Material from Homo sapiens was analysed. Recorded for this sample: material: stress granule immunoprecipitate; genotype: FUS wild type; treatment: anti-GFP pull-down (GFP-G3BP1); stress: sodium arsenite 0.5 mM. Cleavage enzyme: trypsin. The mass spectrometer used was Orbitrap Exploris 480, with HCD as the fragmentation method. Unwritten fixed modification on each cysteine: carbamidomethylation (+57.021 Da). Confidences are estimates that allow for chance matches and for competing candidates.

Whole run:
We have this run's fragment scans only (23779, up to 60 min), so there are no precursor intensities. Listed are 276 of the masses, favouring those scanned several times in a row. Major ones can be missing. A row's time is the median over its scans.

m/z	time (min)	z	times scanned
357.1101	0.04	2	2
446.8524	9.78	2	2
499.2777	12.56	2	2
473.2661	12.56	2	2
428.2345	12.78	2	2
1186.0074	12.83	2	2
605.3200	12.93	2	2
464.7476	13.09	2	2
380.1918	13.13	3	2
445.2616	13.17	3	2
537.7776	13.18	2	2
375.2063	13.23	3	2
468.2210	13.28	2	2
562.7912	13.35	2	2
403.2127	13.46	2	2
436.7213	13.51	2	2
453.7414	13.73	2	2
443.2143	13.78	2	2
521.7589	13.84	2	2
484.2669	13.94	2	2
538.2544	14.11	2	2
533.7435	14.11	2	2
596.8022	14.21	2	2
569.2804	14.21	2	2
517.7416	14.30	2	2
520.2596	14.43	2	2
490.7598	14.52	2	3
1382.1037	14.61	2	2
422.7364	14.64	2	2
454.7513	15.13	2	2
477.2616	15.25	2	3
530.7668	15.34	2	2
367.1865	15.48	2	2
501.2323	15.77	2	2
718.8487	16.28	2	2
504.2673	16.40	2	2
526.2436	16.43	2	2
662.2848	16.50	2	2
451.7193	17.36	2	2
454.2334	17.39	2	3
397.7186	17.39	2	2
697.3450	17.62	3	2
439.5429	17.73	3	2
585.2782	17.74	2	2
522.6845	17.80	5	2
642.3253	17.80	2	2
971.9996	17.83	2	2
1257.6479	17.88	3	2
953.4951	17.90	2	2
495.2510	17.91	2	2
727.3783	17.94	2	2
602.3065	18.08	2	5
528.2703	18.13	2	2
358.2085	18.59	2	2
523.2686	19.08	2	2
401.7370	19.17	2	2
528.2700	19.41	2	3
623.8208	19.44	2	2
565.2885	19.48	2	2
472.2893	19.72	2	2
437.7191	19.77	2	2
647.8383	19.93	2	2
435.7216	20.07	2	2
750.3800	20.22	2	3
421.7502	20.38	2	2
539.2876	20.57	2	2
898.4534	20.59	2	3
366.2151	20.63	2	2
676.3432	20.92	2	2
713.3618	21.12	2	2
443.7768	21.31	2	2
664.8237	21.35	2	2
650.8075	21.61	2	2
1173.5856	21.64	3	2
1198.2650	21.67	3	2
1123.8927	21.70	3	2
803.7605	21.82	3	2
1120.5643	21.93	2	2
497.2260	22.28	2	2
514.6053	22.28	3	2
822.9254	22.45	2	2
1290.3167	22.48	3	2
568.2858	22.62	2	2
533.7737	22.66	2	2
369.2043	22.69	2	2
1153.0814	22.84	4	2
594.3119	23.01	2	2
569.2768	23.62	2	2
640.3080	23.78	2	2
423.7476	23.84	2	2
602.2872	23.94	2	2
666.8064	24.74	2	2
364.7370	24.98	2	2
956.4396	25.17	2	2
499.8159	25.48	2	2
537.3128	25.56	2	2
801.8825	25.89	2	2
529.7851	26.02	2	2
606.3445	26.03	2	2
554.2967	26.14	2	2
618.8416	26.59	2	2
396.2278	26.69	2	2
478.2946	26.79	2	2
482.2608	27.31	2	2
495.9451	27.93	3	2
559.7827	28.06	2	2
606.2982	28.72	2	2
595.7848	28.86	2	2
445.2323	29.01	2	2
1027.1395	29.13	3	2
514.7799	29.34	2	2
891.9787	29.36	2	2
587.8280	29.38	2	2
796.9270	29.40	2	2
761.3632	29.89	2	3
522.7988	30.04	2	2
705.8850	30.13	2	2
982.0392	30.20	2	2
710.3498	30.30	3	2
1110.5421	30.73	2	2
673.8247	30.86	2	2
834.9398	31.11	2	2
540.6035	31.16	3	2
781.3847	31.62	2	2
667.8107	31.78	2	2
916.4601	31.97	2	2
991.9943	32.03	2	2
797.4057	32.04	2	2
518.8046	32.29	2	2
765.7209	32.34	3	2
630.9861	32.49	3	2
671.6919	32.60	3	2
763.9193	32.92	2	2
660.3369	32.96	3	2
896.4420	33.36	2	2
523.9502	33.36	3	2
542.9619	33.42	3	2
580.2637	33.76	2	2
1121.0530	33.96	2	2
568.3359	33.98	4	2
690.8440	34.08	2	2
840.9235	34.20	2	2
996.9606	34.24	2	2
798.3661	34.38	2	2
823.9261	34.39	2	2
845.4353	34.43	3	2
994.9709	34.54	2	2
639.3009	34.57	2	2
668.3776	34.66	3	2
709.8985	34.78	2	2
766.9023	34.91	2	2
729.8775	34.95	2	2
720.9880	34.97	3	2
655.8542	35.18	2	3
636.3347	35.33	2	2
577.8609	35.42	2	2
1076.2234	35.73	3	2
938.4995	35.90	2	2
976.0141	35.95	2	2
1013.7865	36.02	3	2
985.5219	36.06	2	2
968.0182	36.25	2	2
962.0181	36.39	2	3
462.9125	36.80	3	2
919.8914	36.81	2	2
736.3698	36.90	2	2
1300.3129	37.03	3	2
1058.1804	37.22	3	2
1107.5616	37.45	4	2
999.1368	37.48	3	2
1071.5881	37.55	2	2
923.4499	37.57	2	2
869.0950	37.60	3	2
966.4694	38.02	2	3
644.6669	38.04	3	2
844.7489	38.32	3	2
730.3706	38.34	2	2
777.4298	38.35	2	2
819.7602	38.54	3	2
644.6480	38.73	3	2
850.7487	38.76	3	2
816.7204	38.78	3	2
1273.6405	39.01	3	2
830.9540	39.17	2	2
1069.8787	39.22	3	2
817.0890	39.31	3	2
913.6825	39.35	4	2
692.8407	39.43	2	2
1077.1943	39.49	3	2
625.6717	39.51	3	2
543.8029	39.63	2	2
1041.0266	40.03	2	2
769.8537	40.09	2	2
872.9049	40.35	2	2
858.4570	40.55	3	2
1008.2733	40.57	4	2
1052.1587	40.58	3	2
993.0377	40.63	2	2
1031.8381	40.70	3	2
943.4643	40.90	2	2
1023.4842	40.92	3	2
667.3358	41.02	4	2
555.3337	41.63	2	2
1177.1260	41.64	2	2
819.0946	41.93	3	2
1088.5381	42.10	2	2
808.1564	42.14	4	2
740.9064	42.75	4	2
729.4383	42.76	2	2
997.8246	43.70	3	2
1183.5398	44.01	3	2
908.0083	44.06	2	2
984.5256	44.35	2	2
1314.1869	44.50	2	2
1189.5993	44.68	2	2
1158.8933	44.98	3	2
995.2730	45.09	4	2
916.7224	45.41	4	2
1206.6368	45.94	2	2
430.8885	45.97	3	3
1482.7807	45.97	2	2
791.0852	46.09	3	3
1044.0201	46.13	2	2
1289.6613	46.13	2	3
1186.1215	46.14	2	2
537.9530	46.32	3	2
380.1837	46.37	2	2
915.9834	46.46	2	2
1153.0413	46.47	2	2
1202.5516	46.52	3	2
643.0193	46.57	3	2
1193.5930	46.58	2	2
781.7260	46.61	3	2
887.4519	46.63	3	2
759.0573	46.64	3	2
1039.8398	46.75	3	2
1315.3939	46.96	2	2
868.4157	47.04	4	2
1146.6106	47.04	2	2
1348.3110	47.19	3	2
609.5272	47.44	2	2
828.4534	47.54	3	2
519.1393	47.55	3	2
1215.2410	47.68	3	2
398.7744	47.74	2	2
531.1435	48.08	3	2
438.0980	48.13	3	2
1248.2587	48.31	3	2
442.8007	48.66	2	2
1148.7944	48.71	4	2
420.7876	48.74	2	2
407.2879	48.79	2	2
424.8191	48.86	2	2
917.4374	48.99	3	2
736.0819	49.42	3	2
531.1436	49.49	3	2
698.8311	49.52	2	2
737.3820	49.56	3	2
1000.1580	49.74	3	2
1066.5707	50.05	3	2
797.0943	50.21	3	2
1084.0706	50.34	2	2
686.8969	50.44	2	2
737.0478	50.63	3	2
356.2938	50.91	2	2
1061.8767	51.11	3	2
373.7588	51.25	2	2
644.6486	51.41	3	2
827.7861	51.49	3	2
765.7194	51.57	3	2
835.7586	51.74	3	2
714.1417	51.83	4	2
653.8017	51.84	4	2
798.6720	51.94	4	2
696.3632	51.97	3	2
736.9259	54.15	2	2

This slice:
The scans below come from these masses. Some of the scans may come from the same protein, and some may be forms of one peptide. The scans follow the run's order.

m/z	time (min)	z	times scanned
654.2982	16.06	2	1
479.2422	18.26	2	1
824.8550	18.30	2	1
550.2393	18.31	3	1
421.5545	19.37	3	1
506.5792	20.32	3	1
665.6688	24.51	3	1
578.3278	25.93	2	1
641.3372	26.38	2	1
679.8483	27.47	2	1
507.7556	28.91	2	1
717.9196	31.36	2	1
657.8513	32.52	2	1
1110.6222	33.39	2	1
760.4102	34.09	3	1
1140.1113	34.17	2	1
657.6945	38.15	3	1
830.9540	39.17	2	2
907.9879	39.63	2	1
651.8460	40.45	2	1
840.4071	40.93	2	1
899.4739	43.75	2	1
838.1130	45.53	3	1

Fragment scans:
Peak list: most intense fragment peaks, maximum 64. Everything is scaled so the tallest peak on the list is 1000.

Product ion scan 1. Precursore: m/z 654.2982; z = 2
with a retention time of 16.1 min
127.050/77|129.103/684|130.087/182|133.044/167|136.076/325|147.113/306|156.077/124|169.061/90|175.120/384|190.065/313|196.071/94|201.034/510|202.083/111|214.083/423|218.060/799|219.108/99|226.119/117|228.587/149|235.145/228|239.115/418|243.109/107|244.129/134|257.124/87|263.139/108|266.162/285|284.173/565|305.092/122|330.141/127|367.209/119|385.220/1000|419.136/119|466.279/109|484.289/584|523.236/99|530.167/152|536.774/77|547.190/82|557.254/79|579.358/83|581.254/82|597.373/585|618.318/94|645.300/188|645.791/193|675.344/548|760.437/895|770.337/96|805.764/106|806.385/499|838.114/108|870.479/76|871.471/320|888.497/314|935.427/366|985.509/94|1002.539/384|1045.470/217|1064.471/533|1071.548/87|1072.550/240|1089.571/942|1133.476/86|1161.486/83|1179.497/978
What it could be:
1. KDEEMGSLQDR | very strong
Protein: Centrosomal protein of 128 kDa (CEP128, Q6ZU80)
Marked peaks: 175.120 -> y1; 618.318 -> y5; 675.344 -> y6; 806.385 -> y7; 935.427 -> y8; 1064.471 -> y9; 1179.497 -> y10; 244.129 -> b2; 1133.476 -> b10; 1161.486 -> y10-H2O; 226.119 -> b2-H2O; 645.300 -> precursor-H2O++; 645.791 -> precursor-NH3++

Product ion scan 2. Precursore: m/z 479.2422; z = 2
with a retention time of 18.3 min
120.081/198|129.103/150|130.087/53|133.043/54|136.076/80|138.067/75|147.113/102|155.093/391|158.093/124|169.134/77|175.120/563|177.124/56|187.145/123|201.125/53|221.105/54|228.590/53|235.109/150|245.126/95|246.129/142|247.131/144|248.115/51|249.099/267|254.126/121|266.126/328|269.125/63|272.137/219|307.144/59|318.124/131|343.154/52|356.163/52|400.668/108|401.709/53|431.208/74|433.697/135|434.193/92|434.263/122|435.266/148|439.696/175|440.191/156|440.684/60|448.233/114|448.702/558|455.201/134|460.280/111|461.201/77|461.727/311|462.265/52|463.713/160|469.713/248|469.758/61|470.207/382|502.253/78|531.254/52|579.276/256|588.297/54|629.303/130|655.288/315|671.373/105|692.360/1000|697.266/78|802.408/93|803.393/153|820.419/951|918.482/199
What it could be:
1. HQLMLCR | very strong
Protein: Centrosomal protein of 128 kDa (CEP128, Q6ZU80)
Marked peaks: 175.120 -> y1; 448.233 -> y3; 579.276 -> y4; 692.360 -> y5; 820.419 -> y6; 266.126 -> b2; 158.093 -> y1-NH3; 318.124 -> y2-NH3; 431.208 -> y3-NH3; 803.393 -> y6-NH3; 248.115 -> b2-H2O; 249.099 -> b2-NH3; 133.043 -> imm(C(cam))

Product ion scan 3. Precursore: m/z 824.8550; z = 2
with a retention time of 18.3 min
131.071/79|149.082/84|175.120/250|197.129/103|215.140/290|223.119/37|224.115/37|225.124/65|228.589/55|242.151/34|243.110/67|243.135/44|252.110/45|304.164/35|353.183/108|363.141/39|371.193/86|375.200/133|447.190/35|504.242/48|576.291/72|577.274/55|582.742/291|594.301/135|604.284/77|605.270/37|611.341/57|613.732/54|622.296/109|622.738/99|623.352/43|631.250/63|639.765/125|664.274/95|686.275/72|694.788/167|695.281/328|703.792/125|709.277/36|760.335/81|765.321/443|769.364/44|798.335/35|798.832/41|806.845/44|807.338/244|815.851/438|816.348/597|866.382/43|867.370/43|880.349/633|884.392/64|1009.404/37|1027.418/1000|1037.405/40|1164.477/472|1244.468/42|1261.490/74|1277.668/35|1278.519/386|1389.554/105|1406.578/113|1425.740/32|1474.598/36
What it could be:
1. EIQNHFDTCEAER | very strong
Protein: Centrosomal protein of 128 kDa (CEP128, Q6ZU80)
Marked peaks: 175.120 -> y1; 304.164 -> y2; 375.200 -> y3; 504.242 -> y4; 664.274 -> y5; 765.321 -> y6; 880.349 -> y7; 1027.418 -> y8; 1164.477 -> y9; 582.742 -> y9++; 1278.519 -> y10; 639.765 -> y10++; 1406.578 -> y11; 703.792 -> y11++; 760.335 -> y12++; 243.135 -> b2; 371.193 -> b3; 622.296 -> b5; 769.364 -> b6; 884.392 -> b7; 1474.598 -> b12; 1009.404 -> y8-H2O; 1261.490 -> y10-NH3; 631.250 -> y10-NH3++; 1389.554 -> y11-NH3; 694.788 -> y11-H2O++; 695.281 -> y11-NH3++; 225.124 -> b2-H2O; 353.183 -> b3-H2O; 604.284 -> b5-H2O; 605.270 -> b5-NH3; 866.382 -> b7-H2O; 867.370 -> b7-NH3; 215.140 -> a2; 594.301 -> a5; 815.851 -> precursor-H2O++; 816.348 -> precursor-NH3++; 224.115 -> int NH-CO; 242.151 -> int IQ; 243.110 -> int QN; 252.110 -> int NH

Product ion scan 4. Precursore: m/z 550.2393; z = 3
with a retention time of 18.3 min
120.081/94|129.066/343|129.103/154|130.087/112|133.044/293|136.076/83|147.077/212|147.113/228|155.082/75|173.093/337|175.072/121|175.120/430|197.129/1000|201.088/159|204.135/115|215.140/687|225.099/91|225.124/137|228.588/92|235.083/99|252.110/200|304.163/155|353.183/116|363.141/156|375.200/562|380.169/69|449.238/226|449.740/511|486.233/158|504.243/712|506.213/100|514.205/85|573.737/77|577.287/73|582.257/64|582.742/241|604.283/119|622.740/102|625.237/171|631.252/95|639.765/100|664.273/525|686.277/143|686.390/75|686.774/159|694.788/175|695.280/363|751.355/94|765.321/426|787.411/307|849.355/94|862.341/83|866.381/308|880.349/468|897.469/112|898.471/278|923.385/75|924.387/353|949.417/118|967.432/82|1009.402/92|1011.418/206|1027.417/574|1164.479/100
The same neutral mass as scan 3, at another charge and at about the same time. Shared peaks include scan 3's y4, y5, y6, y7, y8, y9, y9++ and y10++.
What it could be:
1. EIQNHFDTCEAER | very strong
Protein: Centrosomal protein of 128 kDa (CEP128, Q6ZU80)
Marked peaks: 175.120 -> y1; 304.163 -> y2; 375.200 -> y3; 504.243 -> y4; 664.273 -> y5; 765.321 -> y6; 880.349 -> y7; 1027.417 -> y8; 1164.479 -> y9; 582.742 -> y9++; 639.765 -> y10++; 486.233 -> y4-H2O; 862.341 -> y7-H2O; 1009.402 -> y8-H2O; 573.737 -> y9-H2O++; 631.252 -> y10-NH3++; 694.788 -> y11-H2O++; 695.280 -> y11-NH3++; 225.124 -> b2-H2O; 353.183 -> b3-H2O; 604.283 -> b5-H2O; 751.355 -> b6-H2O; 866.381 -> b7-H2O; 967.432 -> b8-H2O; 215.140 -> a2; 173.093 -> int EA-CO; 201.088 -> int EA; 252.110 -> int NH; 380.169 -> int QNH; 514.205 -> int NHFD; 120.081 -> imm(F); 133.044 -> imm(C(cam))

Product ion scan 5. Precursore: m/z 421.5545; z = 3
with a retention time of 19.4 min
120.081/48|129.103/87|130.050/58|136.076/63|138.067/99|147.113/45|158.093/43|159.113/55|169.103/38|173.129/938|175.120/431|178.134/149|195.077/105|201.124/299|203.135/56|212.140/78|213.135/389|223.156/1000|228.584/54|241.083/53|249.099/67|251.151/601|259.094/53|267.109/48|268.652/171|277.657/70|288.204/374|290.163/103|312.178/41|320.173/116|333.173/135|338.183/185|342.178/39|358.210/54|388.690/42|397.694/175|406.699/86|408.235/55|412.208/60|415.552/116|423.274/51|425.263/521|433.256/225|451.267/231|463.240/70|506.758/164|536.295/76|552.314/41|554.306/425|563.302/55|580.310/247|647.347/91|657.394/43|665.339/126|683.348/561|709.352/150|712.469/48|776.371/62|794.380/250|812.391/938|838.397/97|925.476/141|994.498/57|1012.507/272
What it could be:
1. HISIEEEHLR | very strong
Protein: Centrosomal protein of 128 kDa (CEP128, Q6ZU80)
Marked peaks: 175.120 -> y1; 288.204 -> y2; 425.263 -> y3; 213.135 -> y3++; 554.306 -> y4; 277.657 -> y4++; 683.348 -> y5; 342.178 -> y5++; 812.391 -> y6; 406.699 -> y6++; 925.476 -> y7; 463.240 -> y7++; 1012.507 -> y8; 506.758 -> y8++; 563.302 -> y9++; 251.151 -> b2; 338.183 -> b3; 451.267 -> b4; 580.310 -> b5; 709.352 -> b6; 838.397 -> b7; 158.093 -> y1-NH3; 408.235 -> y3-NH3; 536.295 -> y4-H2O; 268.652 -> y4-H2O++; 665.339 -> y5-H2O; 333.173 -> y5-H2O++; 794.380 -> y6-H2O; 397.694 -> y6-H2O++; 994.498 -> y8-H2O; 320.173 -> b3-H2O; 433.256 -> b4-H2O; 223.156 -> a2; 423.274 -> a4; 552.314 -> a5; 415.552 -> precursor-H2O+++; 173.129 -> int IS-CO; 201.124 -> int IS; 241.083 -> int EE-H2O; 249.099 -> int EH-H2O; 259.094 -> int EE; 267.109 -> int EH

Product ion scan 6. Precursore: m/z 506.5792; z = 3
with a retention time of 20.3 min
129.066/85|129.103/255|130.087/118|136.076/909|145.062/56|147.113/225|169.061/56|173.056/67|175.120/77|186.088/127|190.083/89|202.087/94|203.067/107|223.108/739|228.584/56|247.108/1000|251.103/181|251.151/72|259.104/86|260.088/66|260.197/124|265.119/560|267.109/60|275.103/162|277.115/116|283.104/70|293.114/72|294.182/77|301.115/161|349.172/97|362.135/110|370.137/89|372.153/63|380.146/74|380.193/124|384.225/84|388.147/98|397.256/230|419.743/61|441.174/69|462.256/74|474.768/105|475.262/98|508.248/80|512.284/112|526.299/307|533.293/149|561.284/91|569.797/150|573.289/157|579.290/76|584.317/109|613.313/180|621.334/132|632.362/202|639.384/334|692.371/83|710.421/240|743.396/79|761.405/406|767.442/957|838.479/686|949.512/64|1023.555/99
What it could be:
1. EYSN[+0.9840]GQAGAIEHLK | very strong
Protein: Centrosomal protein of 128 kDa (CEP128, Q6ZU80)
Marked peaks: 147.113 -> y1; 260.197 -> y2; 397.256 -> y3; 526.299 -> y4; 639.384 -> y5; 710.421 -> y6; 767.442 -> y7; 384.225 -> y7++; 838.479 -> y8; 419.743 -> y8++; 1023.555 -> y10; 512.284 -> y10++; 569.797 -> y11++; 613.313 -> y12++; 293.114 -> b2; 380.146 -> b3; 129.103 -> y1-H2O; 130.087 -> y1-NH3; 949.512 -> y9-NH3; 474.768 -> y9-H2O++; 475.262 -> y9-NH3++; 561.284 -> y11-NH3++; 275.103 -> b2-H2O; 362.135 -> b3-H2O; 265.119 -> a2; 129.066 -> int AG; 145.062 -> int N[+0.9840]G-CO; 173.056 -> int N[+0.9840]G; 186.088 -> int GQ; 203.067 -> int SN[+0.9840]; 223.108 -> int YS-CO; 251.103 -> int YS; 251.151 -> int HL; 260.088 -> int SN[+0.9840]G; 267.109 -> int EH; 301.115 -> int N[+0.9840]GQ; 372.153 -> int N[+0.9840]GQA; 380.193 -> int IEH; 388.147 -> int SN[+0.9840]GQ; 136.076 -> imm(Y)

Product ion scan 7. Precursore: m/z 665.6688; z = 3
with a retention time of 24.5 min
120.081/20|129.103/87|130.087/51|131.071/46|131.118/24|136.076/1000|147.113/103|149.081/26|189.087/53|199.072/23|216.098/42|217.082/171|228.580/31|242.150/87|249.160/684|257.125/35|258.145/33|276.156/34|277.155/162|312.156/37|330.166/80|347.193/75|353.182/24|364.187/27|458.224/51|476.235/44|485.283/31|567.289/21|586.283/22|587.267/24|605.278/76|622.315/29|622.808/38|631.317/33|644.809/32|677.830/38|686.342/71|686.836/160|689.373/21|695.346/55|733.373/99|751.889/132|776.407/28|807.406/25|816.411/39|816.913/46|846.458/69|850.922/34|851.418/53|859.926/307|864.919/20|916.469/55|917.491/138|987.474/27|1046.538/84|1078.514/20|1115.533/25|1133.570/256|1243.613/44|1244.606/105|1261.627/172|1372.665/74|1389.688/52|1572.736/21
What it could be:
1. YLSELQQSEALKEEAEK | very strong
Protein: Centrosomal protein of 128 kDa (CEP128, Q6ZU80)
Marked peaks: 147.113 -> y1; 276.156 -> y2; 347.193 -> y3; 476.235 -> y4; 605.278 -> y5; 733.373 -> y6; 846.458 -> y7; 917.491 -> y8; 1046.538 -> y9; 1133.570 -> y10; 567.289 -> y10++; 1261.627 -> y11; 631.317 -> y11++; 1389.688 -> y12; 695.346 -> y12++; 751.889 -> y13++; 816.411 -> y14++; 859.926 -> y15++; 916.469 -> y16++; 277.155 -> b2; 364.187 -> b3; 1078.514 -> b9; 129.103 -> y1-H2O; 130.087 -> y1-NH3; 258.145 -> y2-H2O; 330.166 -> y3-NH3; 458.224 -> y4-H2O; 587.267 -> y5-H2O; 1243.613 -> y11-H2O; 622.315 -> y11-H2O++; 622.808 -> y11-NH3++; 1372.665 -> y12-NH3; 686.342 -> y12-H2O++; 686.836 -> y12-NH3++; 807.406 -> y14-H2O++; 850.922 -> y15-H2O++; 1244.606 -> b11-H2O; 851.418 -> b15-H2O++; 249.160 -> a2; 189.087 -> int SE-CO; 199.072 -> int SE-H2O; 216.098 -> int QS; 217.082 -> int SE; 242.150 -> int LQ; 257.125 -> int QQ; 136.076 -> imm(Y); 816.913 -> y14++ isotope

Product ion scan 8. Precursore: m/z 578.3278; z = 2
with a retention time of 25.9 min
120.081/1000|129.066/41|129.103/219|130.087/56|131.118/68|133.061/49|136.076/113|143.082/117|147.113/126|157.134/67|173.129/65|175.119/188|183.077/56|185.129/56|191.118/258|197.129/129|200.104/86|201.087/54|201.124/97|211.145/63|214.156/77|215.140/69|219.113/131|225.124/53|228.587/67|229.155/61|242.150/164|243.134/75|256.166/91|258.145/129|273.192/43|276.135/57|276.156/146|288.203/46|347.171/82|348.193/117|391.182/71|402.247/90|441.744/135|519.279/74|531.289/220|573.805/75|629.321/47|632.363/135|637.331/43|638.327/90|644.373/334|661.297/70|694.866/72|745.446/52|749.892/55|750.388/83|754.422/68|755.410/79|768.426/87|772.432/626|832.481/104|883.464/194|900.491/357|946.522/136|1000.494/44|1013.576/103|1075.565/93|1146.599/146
What it could be:
1. AALQQIENLR | very strong
Protein: Centrosomal protein of 128 kDa (CEP128, Q6ZU80)
Marked peaks: 175.119 -> y1; 288.203 -> y2; 402.247 -> y3; 531.289 -> y4; 644.373 -> y5; 772.432 -> y6; 900.491 -> y7; 1013.576 -> y8; 143.082 -> b2; 256.166 -> b3; 755.410 -> y6-NH3; 883.464 -> y7-NH3; 441.744 -> y7-H2O++

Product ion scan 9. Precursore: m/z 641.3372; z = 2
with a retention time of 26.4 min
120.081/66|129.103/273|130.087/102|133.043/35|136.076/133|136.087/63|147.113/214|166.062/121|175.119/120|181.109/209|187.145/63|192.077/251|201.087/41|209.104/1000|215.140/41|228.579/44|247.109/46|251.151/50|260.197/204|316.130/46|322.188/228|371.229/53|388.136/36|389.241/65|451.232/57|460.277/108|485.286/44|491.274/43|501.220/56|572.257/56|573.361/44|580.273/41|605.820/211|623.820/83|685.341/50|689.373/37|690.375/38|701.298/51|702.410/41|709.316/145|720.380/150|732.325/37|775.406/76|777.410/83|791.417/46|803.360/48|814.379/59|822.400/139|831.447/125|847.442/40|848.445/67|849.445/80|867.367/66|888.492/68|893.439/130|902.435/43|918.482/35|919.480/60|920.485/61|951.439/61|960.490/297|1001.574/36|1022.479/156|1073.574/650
What it could be:
1. AHLEEEIAELK | very strong
Protein: Centrosomal protein of 128 kDa (CEP128, Q6ZU80)
Marked peaks: 147.113 -> y1; 260.197 -> y2; 389.241 -> y3; 460.277 -> y4; 573.361 -> y5; 702.410 -> y6; 831.447 -> y7; 960.490 -> y8; 1073.574 -> y9; 605.820 -> y10++; 209.104 -> b2; 322.188 -> b3; 451.232 -> b4; 580.273 -> b5; 709.316 -> b6; 822.400 -> b7; 893.439 -> b8; 1022.479 -> b9; 129.103 -> y1-H2O; 130.087 -> y1-NH3; 371.229 -> y3-H2O; 181.109 -> a2; 201.087 -> int AE; 251.151 -> int HL; 388.136 -> int EEE; 501.220 -> int LEEE

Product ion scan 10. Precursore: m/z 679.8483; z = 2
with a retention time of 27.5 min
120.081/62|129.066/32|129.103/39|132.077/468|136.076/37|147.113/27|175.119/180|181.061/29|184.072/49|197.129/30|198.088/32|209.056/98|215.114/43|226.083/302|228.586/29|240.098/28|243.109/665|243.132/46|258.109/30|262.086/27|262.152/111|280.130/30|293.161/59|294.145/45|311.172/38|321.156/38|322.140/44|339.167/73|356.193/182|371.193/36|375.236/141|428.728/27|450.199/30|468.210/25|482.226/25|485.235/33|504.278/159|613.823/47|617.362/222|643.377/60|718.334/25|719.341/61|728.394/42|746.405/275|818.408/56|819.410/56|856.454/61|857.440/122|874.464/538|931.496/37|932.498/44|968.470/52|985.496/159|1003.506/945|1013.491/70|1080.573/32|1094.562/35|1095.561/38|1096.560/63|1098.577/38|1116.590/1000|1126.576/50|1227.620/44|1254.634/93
What it could be:
1. NQLEQELELSR | very strong
Protein: Centrosomal protein of 128 kDa (CEP128, Q6ZU80)
Marked peaks: 175.119 -> y1; 262.152 -> y2; 375.236 -> y3; 504.278 -> y4; 617.362 -> y5; 746.405 -> y6; 874.464 -> y7; 1003.506 -> y8; 1116.590 -> y9; 243.109 -> b2; 356.193 -> b3; 485.235 -> b4; 728.394 -> y6-H2O; 856.454 -> y7-H2O; 857.440 -> y7-NH3; 428.728 -> y7-H2O++; 985.496 -> y8-H2O; 1098.577 -> y9-H2O; 1227.620 -> y10-NH3; 613.823 -> y10-H2O++; 226.083 -> b2-NH3; 339.167 -> b3-NH3; 468.210 -> b4-NH3; 215.114 -> a2; 240.098 -> int EQ-H2O; 243.132 -> int LE; 258.109 -> int EQ; 371.193 -> int QLE

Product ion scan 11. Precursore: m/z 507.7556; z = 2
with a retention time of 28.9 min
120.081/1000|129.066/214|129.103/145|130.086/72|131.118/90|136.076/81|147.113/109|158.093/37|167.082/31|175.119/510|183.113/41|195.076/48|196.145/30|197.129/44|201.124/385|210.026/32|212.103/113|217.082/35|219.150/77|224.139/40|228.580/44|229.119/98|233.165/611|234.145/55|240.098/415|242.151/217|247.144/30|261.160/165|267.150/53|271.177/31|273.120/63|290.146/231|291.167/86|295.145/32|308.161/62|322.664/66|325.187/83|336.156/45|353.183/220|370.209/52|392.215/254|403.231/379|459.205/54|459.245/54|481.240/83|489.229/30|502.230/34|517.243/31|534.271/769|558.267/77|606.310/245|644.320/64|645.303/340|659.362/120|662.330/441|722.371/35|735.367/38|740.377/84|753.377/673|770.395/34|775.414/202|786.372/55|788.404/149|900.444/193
What it could be:
1. [-17.0265]-QQLQMLDR | very strong
Protein: Centrosomal protein of 128 kDa (CEP128, Q6ZU80)
Marked peaks: 175.119 -> y1; 290.146 -> y2; 403.231 -> y3; 534.271 -> y4; 662.330 -> y5; 775.414 -> y6; 240.098 -> b2; 353.183 -> b3; 481.240 -> b4; 158.093 -> y1-NH3; 273.120 -> y2-NH3; 517.243 -> y4-NH3; 644.320 -> y5-H2O; 645.303 -> y5-NH3; 322.664 -> y5-H2O++; 336.156 -> b3-NH3; 212.103 -> a2; 325.187 -> a3; 370.209 -> int QLQ
Apparently also in the isolation window: LFFVDTGSK/2 at m/z 507.27, with 147.113 -> y1; 234.145 -> y2; 261.160 -> b2; 291.167 -> y3; 392.215 -> y4; 606.310 -> y6; 753.377 -> y7; 900.444 -> y8

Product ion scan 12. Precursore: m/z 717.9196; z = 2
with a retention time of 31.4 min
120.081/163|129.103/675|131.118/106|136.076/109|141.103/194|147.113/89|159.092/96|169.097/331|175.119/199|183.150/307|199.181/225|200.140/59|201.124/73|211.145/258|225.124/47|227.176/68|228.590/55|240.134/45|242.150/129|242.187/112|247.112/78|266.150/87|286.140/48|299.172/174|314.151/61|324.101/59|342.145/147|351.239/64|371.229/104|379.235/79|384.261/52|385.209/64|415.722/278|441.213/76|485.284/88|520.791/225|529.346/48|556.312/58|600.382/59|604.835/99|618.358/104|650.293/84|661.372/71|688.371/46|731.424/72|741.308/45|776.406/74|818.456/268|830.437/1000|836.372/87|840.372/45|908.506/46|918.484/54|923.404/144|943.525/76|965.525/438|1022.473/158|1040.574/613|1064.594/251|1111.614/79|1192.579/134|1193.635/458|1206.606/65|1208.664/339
What it could be:
1. LIPAPLPDTTALGR | very strong
Protein: Kinesin-like protein KIF26A (KIF26A, Q9ULI4)
Marked peaks: 175.119 -> y1; 618.358 -> y6; 830.437 -> y8; 415.722 -> y8++; 943.525 -> y9; 1040.574 -> y10; 520.791 -> y10++; 1111.614 -> y11; 556.312 -> y11++; 1208.664 -> y12; 604.835 -> y12++; 661.372 -> y13++; 227.176 -> b2; 199.181 -> a2; 242.150 -> int ALG; 266.150 -> int PAP; 379.235 -> int IPAP

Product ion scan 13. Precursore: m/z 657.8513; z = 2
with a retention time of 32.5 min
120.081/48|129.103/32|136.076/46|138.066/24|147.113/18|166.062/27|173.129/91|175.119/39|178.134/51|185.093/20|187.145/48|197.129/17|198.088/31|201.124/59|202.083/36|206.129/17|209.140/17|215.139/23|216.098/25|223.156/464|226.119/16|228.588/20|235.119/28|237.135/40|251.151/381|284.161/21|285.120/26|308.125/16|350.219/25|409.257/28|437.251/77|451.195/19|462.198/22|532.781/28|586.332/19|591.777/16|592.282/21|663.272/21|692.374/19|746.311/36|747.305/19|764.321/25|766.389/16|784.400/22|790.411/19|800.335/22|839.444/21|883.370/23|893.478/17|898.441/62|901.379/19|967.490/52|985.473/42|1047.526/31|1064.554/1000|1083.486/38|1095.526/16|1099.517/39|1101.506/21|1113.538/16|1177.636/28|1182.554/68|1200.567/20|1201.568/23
What it could be:
1. HLPGAFFLGAER | very strong
Protein: Zinc finger CCHC domain-containing protein 3 (ZCCHC3, Q9NUD5)
Marked peaks: 175.119 -> y1; 692.374 -> y6; 839.444 -> y7; 1064.554 -> y10; 532.781 -> y10++; 1177.636 -> y11; 251.151 -> b2; 1047.526 -> y10-NH3; 223.156 -> a2; 226.119 -> int PGA; 120.081 -> imm(F)

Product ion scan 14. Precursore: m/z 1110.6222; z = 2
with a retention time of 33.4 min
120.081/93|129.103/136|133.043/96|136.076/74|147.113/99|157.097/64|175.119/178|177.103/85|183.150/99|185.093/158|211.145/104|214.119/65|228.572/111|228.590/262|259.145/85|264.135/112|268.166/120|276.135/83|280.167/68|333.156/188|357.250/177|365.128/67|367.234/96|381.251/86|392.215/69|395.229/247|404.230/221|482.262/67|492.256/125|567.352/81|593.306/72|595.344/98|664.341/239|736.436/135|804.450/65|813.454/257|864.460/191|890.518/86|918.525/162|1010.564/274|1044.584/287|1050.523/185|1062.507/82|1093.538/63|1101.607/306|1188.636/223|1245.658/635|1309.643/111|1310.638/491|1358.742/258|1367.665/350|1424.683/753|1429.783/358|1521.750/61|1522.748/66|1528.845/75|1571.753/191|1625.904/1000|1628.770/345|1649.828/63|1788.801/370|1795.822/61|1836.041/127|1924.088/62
What it could be:
1. LSPSPLPVALGSGPGPGPGPQPLK | very strong
Protein: Paired mesoderm homeobox protein 2A (PHOX2A, O14813)
Marked peaks: 147.113 -> y1; 357.250 -> y3; 736.436 -> y7; 890.518 -> y9; 1044.584 -> y11; 1101.607 -> y12; 1188.636 -> y13; 1245.658 -> y14; 1358.742 -> y15; 1429.783 -> y16; 1528.845 -> y17; 1625.904 -> y18; 813.454 -> y18++; 1836.041 -> y20; 918.525 -> y20++; 1010.564 -> y22++; 482.262 -> b5; 595.344 -> b6; 129.103 -> y1-H2O; 804.450 -> y18-H2O++; 280.167 -> b3-H2O; 567.352 -> a6; 157.097 -> int SP-CO; 183.150 -> int PL-CO; 185.093 -> int SP; 211.145 -> int PL; 268.166 -> int PVA; 381.251 -> int LPVA; 395.229 -> int PSPL

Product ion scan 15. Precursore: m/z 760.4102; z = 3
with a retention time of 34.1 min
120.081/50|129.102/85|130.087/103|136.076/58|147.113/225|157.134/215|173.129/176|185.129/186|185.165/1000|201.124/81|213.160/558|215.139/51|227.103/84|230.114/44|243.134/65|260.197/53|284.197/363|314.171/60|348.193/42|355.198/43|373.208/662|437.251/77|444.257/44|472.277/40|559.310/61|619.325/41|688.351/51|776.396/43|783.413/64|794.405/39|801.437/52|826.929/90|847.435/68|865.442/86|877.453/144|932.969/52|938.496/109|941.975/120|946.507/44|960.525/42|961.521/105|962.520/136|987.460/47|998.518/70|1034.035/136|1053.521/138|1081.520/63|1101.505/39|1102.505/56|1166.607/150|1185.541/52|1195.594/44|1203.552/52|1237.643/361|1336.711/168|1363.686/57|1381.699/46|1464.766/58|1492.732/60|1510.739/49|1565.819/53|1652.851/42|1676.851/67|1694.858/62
What it could be:
1. VIALETSTQVALDHLESVPEK | very strong
Protein: Centrosomal protein of 128 kDa (CEP128, Q6ZU80)
Marked peaks: 147.113 -> y1; 373.208 -> y3; 472.277 -> y4; 559.310 -> y5; 688.351 -> y6; 801.437 -> y7; 938.496 -> y8; 1053.521 -> y9; 1166.607 -> y10; 1237.643 -> y11; 619.325 -> y11++; 1336.711 -> y12; 1464.766 -> y13; 1565.819 -> y14; 783.413 -> y14++; 1652.851 -> y15; 826.929 -> y15++; 877.453 -> y16++; 941.975 -> y17++; 998.518 -> y18++; 1034.035 -> y19++; 213.160 -> b2; 284.197 -> b3; 129.102 -> y1-H2O; 130.087 -> y1-NH3; 355.198 -> y3-H2O; 932.969 -> y17-H2O++; 185.165 -> a2; 157.134 -> int IA-CO; 185.129 -> int IA; 215.139 -> int LE-CO; 227.103 -> int PE; 230.114 -> int TQ; 243.134 -> int LE; 314.171 -> int ALE

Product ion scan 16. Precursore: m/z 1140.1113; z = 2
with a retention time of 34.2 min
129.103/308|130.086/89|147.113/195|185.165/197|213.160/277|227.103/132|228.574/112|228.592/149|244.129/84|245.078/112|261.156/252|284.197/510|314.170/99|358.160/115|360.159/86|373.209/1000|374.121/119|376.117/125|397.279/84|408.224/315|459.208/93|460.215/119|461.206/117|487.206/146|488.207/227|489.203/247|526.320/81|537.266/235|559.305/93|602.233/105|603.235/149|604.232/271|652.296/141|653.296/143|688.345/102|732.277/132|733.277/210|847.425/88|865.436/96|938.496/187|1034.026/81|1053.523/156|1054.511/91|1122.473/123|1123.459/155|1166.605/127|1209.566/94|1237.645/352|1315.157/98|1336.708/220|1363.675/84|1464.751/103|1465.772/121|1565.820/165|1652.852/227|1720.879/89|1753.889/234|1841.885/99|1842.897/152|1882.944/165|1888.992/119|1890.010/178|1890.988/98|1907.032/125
The same neutral mass as scan 15, at another charge and at about the same time. Recurring here: scan 15's y8, y9, y10, y11, y12, y14, y15 and y19++.
What it could be:
1. VIALETSTQVALDHLESVPEK | very strong
Protein: Centrosomal protein of 128 kDa (CEP128, Q6ZU80)
Marked peaks: 147.113 -> y1; 373.209 -> y3; 559.305 -> y5; 688.345 -> y6; 938.496 -> y8; 1053.523 -> y9; 1166.605 -> y10; 1237.645 -> y11; 1336.708 -> y12; 1565.820 -> y14; 1652.852 -> y15; 1753.889 -> y16; 1882.944 -> y17; 1034.026 -> y19++; 213.160 -> b2; 284.197 -> b3; 397.279 -> b4; 526.320 -> b5; 1907.032 -> b18; 129.103 -> y1-H2O; 130.086 -> y1-NH3; 1888.992 -> b18-H2O; 185.165 -> a2; 227.103 -> int PE; 314.170 -> int ALE; 1890.010 -> b18-H2O isotope

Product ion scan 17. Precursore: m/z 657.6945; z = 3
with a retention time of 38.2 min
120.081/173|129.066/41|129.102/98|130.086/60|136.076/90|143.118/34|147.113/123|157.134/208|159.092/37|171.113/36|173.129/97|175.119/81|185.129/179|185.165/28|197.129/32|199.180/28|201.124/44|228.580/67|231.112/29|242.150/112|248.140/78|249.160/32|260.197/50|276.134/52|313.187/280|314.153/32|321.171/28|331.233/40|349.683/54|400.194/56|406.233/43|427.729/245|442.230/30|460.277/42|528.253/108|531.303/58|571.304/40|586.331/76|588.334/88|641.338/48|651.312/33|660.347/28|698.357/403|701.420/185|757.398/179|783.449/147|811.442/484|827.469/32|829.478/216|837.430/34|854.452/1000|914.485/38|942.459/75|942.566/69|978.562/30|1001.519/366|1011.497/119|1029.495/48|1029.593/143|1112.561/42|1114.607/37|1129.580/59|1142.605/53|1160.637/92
What it could be:
1. RQDQLGLMSLQLQEALK | very strong
Protein: Centrosomal protein of 128 kDa (CEP128, Q6ZU80)
Marked peaks: 147.113 -> y1; 260.197 -> y2; 331.233 -> y3; 460.277 -> y4; 588.334 -> y5; 701.420 -> y6; 829.478 -> y7; 942.566 -> y8; 1029.593 -> y9; 1160.637 -> y10; 400.194 -> b3; 528.253 -> b4; 641.338 -> b5; 321.171 -> b5++; 698.357 -> b6; 349.683 -> b6++; 811.442 -> b7; 1142.605 -> b10; 129.102 -> y1-H2O; 130.086 -> y1-NH3; 571.304 -> y5-NH3; 1011.497 -> b9-H2O; 783.449 -> a7; 1114.607 -> a10; 442.230 -> int LQEA
Apparently also in the isolation window: ALQFPPEGWLR/2 at m/z 657.35, with 175.119 -> y1; 185.129 -> b2; 313.187 -> b3; 531.303 -> y4; 660.347 -> y5; 757.398 -> y6; 854.452 -> y7; 1001.519 -> y8; 1129.580 -> y9

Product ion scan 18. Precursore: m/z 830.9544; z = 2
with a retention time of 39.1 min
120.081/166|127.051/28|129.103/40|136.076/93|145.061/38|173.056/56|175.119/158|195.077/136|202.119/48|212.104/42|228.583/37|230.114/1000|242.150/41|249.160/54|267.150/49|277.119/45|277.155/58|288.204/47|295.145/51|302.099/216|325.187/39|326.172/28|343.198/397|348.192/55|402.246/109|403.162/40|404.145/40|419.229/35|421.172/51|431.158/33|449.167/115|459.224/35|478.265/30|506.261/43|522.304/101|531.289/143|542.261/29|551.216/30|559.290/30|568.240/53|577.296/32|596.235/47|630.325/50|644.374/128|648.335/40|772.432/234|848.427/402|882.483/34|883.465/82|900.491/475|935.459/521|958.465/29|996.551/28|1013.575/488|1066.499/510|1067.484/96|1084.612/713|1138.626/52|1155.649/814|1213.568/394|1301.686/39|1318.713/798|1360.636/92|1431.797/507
Relative to scan 8, this peptide measures about 505.25 Da heavier. The peaks in common include scan 8's y1, y2, y3, y4, y5, y6, y7 and y8. Moved by the same mass: that scan's b2 to 648.335 (b6 here).
What it could be:
1. TQLYAALQQIENLR | very strong
Protein: Centrosomal protein of 128 kDa (CEP128, Q6ZU80)
Marked peaks: 175.119 -> y1; 288.204 -> y2; 402.246 -> y3; 531.289 -> y4; 644.374 -> y5; 772.432 -> y6; 900.491 -> y7; 1013.575 -> y8; 1084.612 -> y9; 1155.649 -> y10; 1318.713 -> y11; 1431.797 -> y12; 230.114 -> b2; 343.198 -> b3; 506.261 -> b4; 577.296 -> b5; 648.335 -> b6; 882.483 -> y7-H2O; 883.465 -> y7-NH3; 996.551 -> y8-NH3; 1138.626 -> y10-NH3; 1301.686 -> y11-NH3; 212.104 -> b2-H2O; 325.187 -> b3-H2O; 326.172 -> b3-NH3; 559.290 -> b5-H2O; 630.325 -> b6-H2O; 202.119 -> a2; 478.265 -> a4; 242.150 -> int QL; 249.160 -> int LY-CO; 277.155 -> int LY; 348.192 -> int LYA; 419.229 -> int LYAA; 136.076 -> imm(Y)

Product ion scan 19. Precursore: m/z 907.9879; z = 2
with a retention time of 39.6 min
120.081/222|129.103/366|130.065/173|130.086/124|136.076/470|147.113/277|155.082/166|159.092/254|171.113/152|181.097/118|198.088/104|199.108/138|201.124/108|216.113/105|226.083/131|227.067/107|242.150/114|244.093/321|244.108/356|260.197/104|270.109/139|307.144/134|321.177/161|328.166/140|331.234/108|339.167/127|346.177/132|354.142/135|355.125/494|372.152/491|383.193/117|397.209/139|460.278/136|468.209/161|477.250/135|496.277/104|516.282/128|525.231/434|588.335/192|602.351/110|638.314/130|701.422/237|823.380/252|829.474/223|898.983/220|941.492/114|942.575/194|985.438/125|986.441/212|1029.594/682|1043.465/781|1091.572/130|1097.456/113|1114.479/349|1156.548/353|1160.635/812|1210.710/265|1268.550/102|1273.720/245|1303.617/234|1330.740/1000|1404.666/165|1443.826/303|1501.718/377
Against scan 17, the neutral mass is about 156.10 Da lighter. The peaks in common include that scan's y2, y3, y4, y5, y6, y7, y9 and y10. Shifted by that mass: scan 17's b3 to 244.093 (b2 here), b4 to 372.152 (b3 here).
What it could be:
1. QDQLGLMSLQLQEALK | very strong
Protein: Centrosomal protein of 128 kDa (CEP128, Q6ZU80)
Marked peaks: 147.113 -> y1; 260.197 -> y2; 331.234 -> y3; 460.278 -> y4; 588.335 -> y5; 701.422 -> y6; 829.474 -> y7; 1029.594 -> y9; 1160.635 -> y10; 1273.720 -> y11; 1330.740 -> y12; 1443.826 -> y13; 244.093 -> b2; 372.152 -> b3; 129.103 -> y1-H2O; 130.086 -> y1-NH3; 226.083 -> b2-H2O; 227.067 -> b2-NH3; 354.142 -> b3-H2O; 355.125 -> b3-NH3; 468.209 -> b4-NH3; 525.231 -> b5-NH3; 638.314 -> b6-NH3; 898.983 -> precursor-H2O++; 171.113 -> int LG; 201.124 -> int SL; 242.150 -> int QL
Apparently also in the isolation window: GWAPTFLGYSMQGLCK/2 at m/z 908.43, with 244.108 -> b2; 307.144 -> y2; 477.250 -> y4; 823.380 -> y7; 986.441 -> y8; 1043.465 -> y9; 1156.548 -> y10; 1303.617 -> y11; 1404.666 -> y12; 1501.718 -> y13

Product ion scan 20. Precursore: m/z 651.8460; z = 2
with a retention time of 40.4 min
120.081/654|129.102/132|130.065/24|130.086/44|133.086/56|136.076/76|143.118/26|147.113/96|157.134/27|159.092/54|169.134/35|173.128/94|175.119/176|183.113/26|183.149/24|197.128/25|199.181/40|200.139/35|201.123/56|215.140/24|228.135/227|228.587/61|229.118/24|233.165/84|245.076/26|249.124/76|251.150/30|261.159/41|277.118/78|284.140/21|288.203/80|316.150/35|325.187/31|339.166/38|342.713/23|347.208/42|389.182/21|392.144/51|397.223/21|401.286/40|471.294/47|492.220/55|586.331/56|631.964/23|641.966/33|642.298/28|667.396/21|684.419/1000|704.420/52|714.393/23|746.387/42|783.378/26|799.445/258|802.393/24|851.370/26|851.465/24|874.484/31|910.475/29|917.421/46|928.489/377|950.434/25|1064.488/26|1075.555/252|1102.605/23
What it could be:
1. GGLFEDPWLLR | very strong
Protein: Kinesin-like protein KIF26A (KIF26A, Q9ULI4)
Marked peaks: 175.119 -> y1; 288.203 -> y2; 401.286 -> y3; 684.419 -> y5; 342.713 -> y5++; 799.445 -> y6; 928.489 -> y7; 1075.555 -> y8; 228.135 -> b3; 667.396 -> y5-NH3; 910.475 -> y7-H2O; 200.139 -> a3; 233.165 -> int LF-CO; 245.076 -> int ED; 249.124 -> int FE-CO; 261.159 -> int LF; 277.118 -> int FE; 284.140 -> int PW; 392.144 -> int FED; 397.223 -> int PWL; 120.081 -> imm(F); 159.092 -> imm(W)

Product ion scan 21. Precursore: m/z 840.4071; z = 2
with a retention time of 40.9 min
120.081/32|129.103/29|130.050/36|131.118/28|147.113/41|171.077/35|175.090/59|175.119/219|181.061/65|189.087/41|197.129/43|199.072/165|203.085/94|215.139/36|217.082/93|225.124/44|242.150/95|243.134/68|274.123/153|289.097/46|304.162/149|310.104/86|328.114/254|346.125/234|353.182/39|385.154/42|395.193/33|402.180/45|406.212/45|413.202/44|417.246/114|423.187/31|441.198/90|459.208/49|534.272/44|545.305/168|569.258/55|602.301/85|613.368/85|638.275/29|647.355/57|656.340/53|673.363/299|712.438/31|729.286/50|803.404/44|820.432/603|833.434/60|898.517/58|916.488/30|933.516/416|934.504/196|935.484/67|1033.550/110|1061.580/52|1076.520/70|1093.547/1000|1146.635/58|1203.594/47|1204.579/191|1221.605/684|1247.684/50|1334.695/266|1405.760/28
What it could be:
1. ESELQCLFQQIER | very strong
Protein: Centrosomal protein of 128 kDa (CEP128, Q6ZU80)
Marked peaks: 175.119 -> y1; 304.162 -> y2; 417.246 -> y3; 545.305 -> y4; 673.363 -> y5; 820.432 -> y6; 933.516 -> y7; 1093.547 -> y8; 1221.605 -> y9; 1334.695 -> y10; 217.082 -> b2; 346.125 -> b3; 459.208 -> b4; 656.340 -> y5-NH3; 803.404 -> y6-NH3; 916.488 -> y7-NH3; 1076.520 -> y8-NH3; 1203.594 -> y9-H2O; 1204.579 -> y9-NH3; 602.301 -> y9-H2O++; 199.072 -> b2-H2O; 328.114 -> b3-H2O; 441.198 -> b4-H2O; 569.258 -> b5-H2O; 729.286 -> b6-H2O; 189.087 -> a2; 215.139 -> int EL-CO; 225.124 -> int EL-H2O; 242.150 -> int LQ; 243.134 -> int EL; 289.097 -> int QC; 402.180 -> int LQC; 120.081 -> imm(F)
Apparently also in the isolation window: MAAASTLVTWLQCVK/2 at m/z 839.94, with 147.113 -> y1; 203.085 -> b2; 274.123 -> b3; 406.212 -> y3; 534.272 -> y4; 647.355 -> y5; 833.434 -> y6; 1033.550 -> y8; 1146.635 -> y9; 1247.684 -> y10; 1405.760 -> y12

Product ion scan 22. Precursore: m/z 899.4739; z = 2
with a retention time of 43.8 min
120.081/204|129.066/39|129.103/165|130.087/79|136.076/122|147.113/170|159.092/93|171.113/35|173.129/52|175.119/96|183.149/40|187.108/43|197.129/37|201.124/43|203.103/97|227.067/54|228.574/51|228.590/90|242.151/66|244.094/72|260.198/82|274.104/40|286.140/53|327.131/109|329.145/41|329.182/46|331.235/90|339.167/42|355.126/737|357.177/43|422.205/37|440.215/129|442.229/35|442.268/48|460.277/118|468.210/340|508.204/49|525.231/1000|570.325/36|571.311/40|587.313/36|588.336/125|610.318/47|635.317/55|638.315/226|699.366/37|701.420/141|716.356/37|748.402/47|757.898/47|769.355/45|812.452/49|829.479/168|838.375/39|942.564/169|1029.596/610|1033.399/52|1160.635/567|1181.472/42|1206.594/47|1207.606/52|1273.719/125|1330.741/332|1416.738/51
Relative to scan 19, this peptide measures about 17.03 Da lighter. The peaks in common include that scan's y4, y5, y6, y7, y9, y10, y11 and y12. Moved by the same mass: that scan's b2 to 227.067, b3 to 355.126.
What it could be:
1. [-17.0265]-QDQLGLMSLQLQEALK | very strong
Protein: Centrosomal protein of 128 kDa (CEP128, Q6ZU80)
Marked peaks: 147.113 -> y1; 260.198 -> y2; 331.235 -> y3; 460.277 -> y4; 588.336 -> y5; 701.420 -> y6; 829.479 -> y7; 942.564 -> y8; 1029.596 -> y9; 1160.635 -> y10; 1273.719 -> y11; 1330.741 -> y12; 227.067 -> b2; 355.126 -> b3; 468.210 -> b4; 525.231 -> b5; 638.315 -> b6; 769.355 -> b7; 129.103 -> y1-H2O; 130.087 -> y1-NH3; 442.268 -> y4-H2O; 570.325 -> y5-H2O; 571.311 -> y5-NH3; 812.452 -> y7-NH3; 508.204 -> b5-NH3; 838.375 -> b8-H2O; 327.131 -> a3; 440.215 -> a4; 610.318 -> a6; 171.113 -> int LG; 173.129 -> int SL-CO; 201.124 -> int SL; 242.151 -> int QL; 244.094 -> int DQ; 329.145 -> int QEA; 329.182 -> int SLQ; 357.177 -> int DQL; 442.229 -> int LQEA

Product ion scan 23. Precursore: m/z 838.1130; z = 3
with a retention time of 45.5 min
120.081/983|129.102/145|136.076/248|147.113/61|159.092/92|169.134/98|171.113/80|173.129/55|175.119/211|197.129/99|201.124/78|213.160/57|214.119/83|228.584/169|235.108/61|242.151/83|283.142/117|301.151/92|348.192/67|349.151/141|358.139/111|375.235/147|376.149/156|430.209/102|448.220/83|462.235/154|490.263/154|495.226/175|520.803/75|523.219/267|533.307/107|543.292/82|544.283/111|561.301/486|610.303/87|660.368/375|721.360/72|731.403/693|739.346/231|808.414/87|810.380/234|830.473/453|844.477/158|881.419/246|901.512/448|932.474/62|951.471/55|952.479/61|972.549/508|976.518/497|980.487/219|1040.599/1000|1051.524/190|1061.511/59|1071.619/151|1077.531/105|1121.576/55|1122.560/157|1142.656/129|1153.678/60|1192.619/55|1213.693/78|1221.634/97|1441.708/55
What it could be:
1. VNSFLPPACLAEAAVAAVAVADTVR | very strong
Protein: Kinesin-like protein KIF26A (KIF26A, Q9ULI4)
Marked peaks: 175.119 -> y1; 375.235 -> y3; 490.263 -> y4; 660.368 -> y6; 731.403 -> y7; 830.473 -> y8; 901.512 -> y9; 972.549 -> y10; 1071.619 -> y11; 1142.656 -> y12; 1213.693 -> y13; 976.518 -> y20++; 214.119 -> b2; 301.151 -> b3; 448.220 -> b4; 561.301 -> b5; 1441.708 -> b14; 283.142 -> b3-H2O; 430.209 -> b4-H2O; 543.292 -> b5-H2O; 533.307 -> a5; 171.113 -> int AV; 173.129 -> int TV-CO; 201.124 -> int TV; 235.108 -> int SF; 242.151 -> int AAV; 348.192 -> int SFL; 349.151 -> int NSF; 462.235 -> int NSFL; 610.303 -> int PPACLA; 120.081 -> imm(F)

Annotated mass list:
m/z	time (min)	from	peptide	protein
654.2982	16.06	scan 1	KDEEMGSLQDR	CEP128
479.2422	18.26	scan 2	HQLMLCR	CEP128
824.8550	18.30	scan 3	EIQNHFDTCEAER	CEP128
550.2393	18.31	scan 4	EIQNHFDTCEAER	CEP128
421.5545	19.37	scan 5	HISIEEEHLR	CEP128
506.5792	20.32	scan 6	EYSN[+0.9840]GQAGAIEHLK	CEP128
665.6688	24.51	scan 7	YLSELQQSEALKEEAEK	CEP128
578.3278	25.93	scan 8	AALQQIENLR	CEP128
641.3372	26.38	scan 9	AHLEEEIAELK	CEP128
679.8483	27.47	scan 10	NQLEQELELSR	CEP128
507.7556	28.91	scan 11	[-17.0265]-QQLQMLDR	CEP128
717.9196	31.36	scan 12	LIPAPLPDTTALGR	KIF26A
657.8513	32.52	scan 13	HLPGAFFLGAER	ZCCHC3
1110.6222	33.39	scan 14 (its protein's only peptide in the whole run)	LSPSPLPVALGSGPGPGPGPQPLK	PHOX2A (rests on one peptide)
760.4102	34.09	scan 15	VIALETSTQVALDHLESVPEK	CEP128
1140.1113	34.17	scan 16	VIALETSTQVALDHLESVPEK	CEP128
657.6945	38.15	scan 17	RQDQLGLMSLQLQEALK	CEP128
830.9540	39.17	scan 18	TQLYAALQQIENLR	CEP128
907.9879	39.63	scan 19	QDQLGLMSLQLQEALK	CEP128
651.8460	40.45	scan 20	GGLFEDPWLLR	KIF26A
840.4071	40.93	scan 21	ESELQCLFQQIER	CEP128
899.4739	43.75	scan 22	[-17.0265]-QDQLGLMSLQLQEALK	CEP128
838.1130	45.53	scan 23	VNSFLPPACLAEAAVAAVAVADTVR	KIF26A

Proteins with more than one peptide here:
- Scans 1, 2, 3, 4, 5, 6, 7, 8, 9, 10, 11, 15, 16, 17, 18, 19, 21 and 22: 15 peptides of Centrosomal protein of 128 kDa (CEP128, Q6ZU80). These scans cover residues 67-80, 241-257, 282-292, 415-422, 425-437, 461-477, 530-543, 610-620, 795-804, 893-899, 910-922 and 944-975 of its 1094 residues.
- Scans 12, 20 and 23: 3 peptides of Kinesin-like protein KIF26A (KIF26A, Q9ULI4). These scans cover residues 236-260, 1236-1246 and 1710-1723 of its 1882 residues.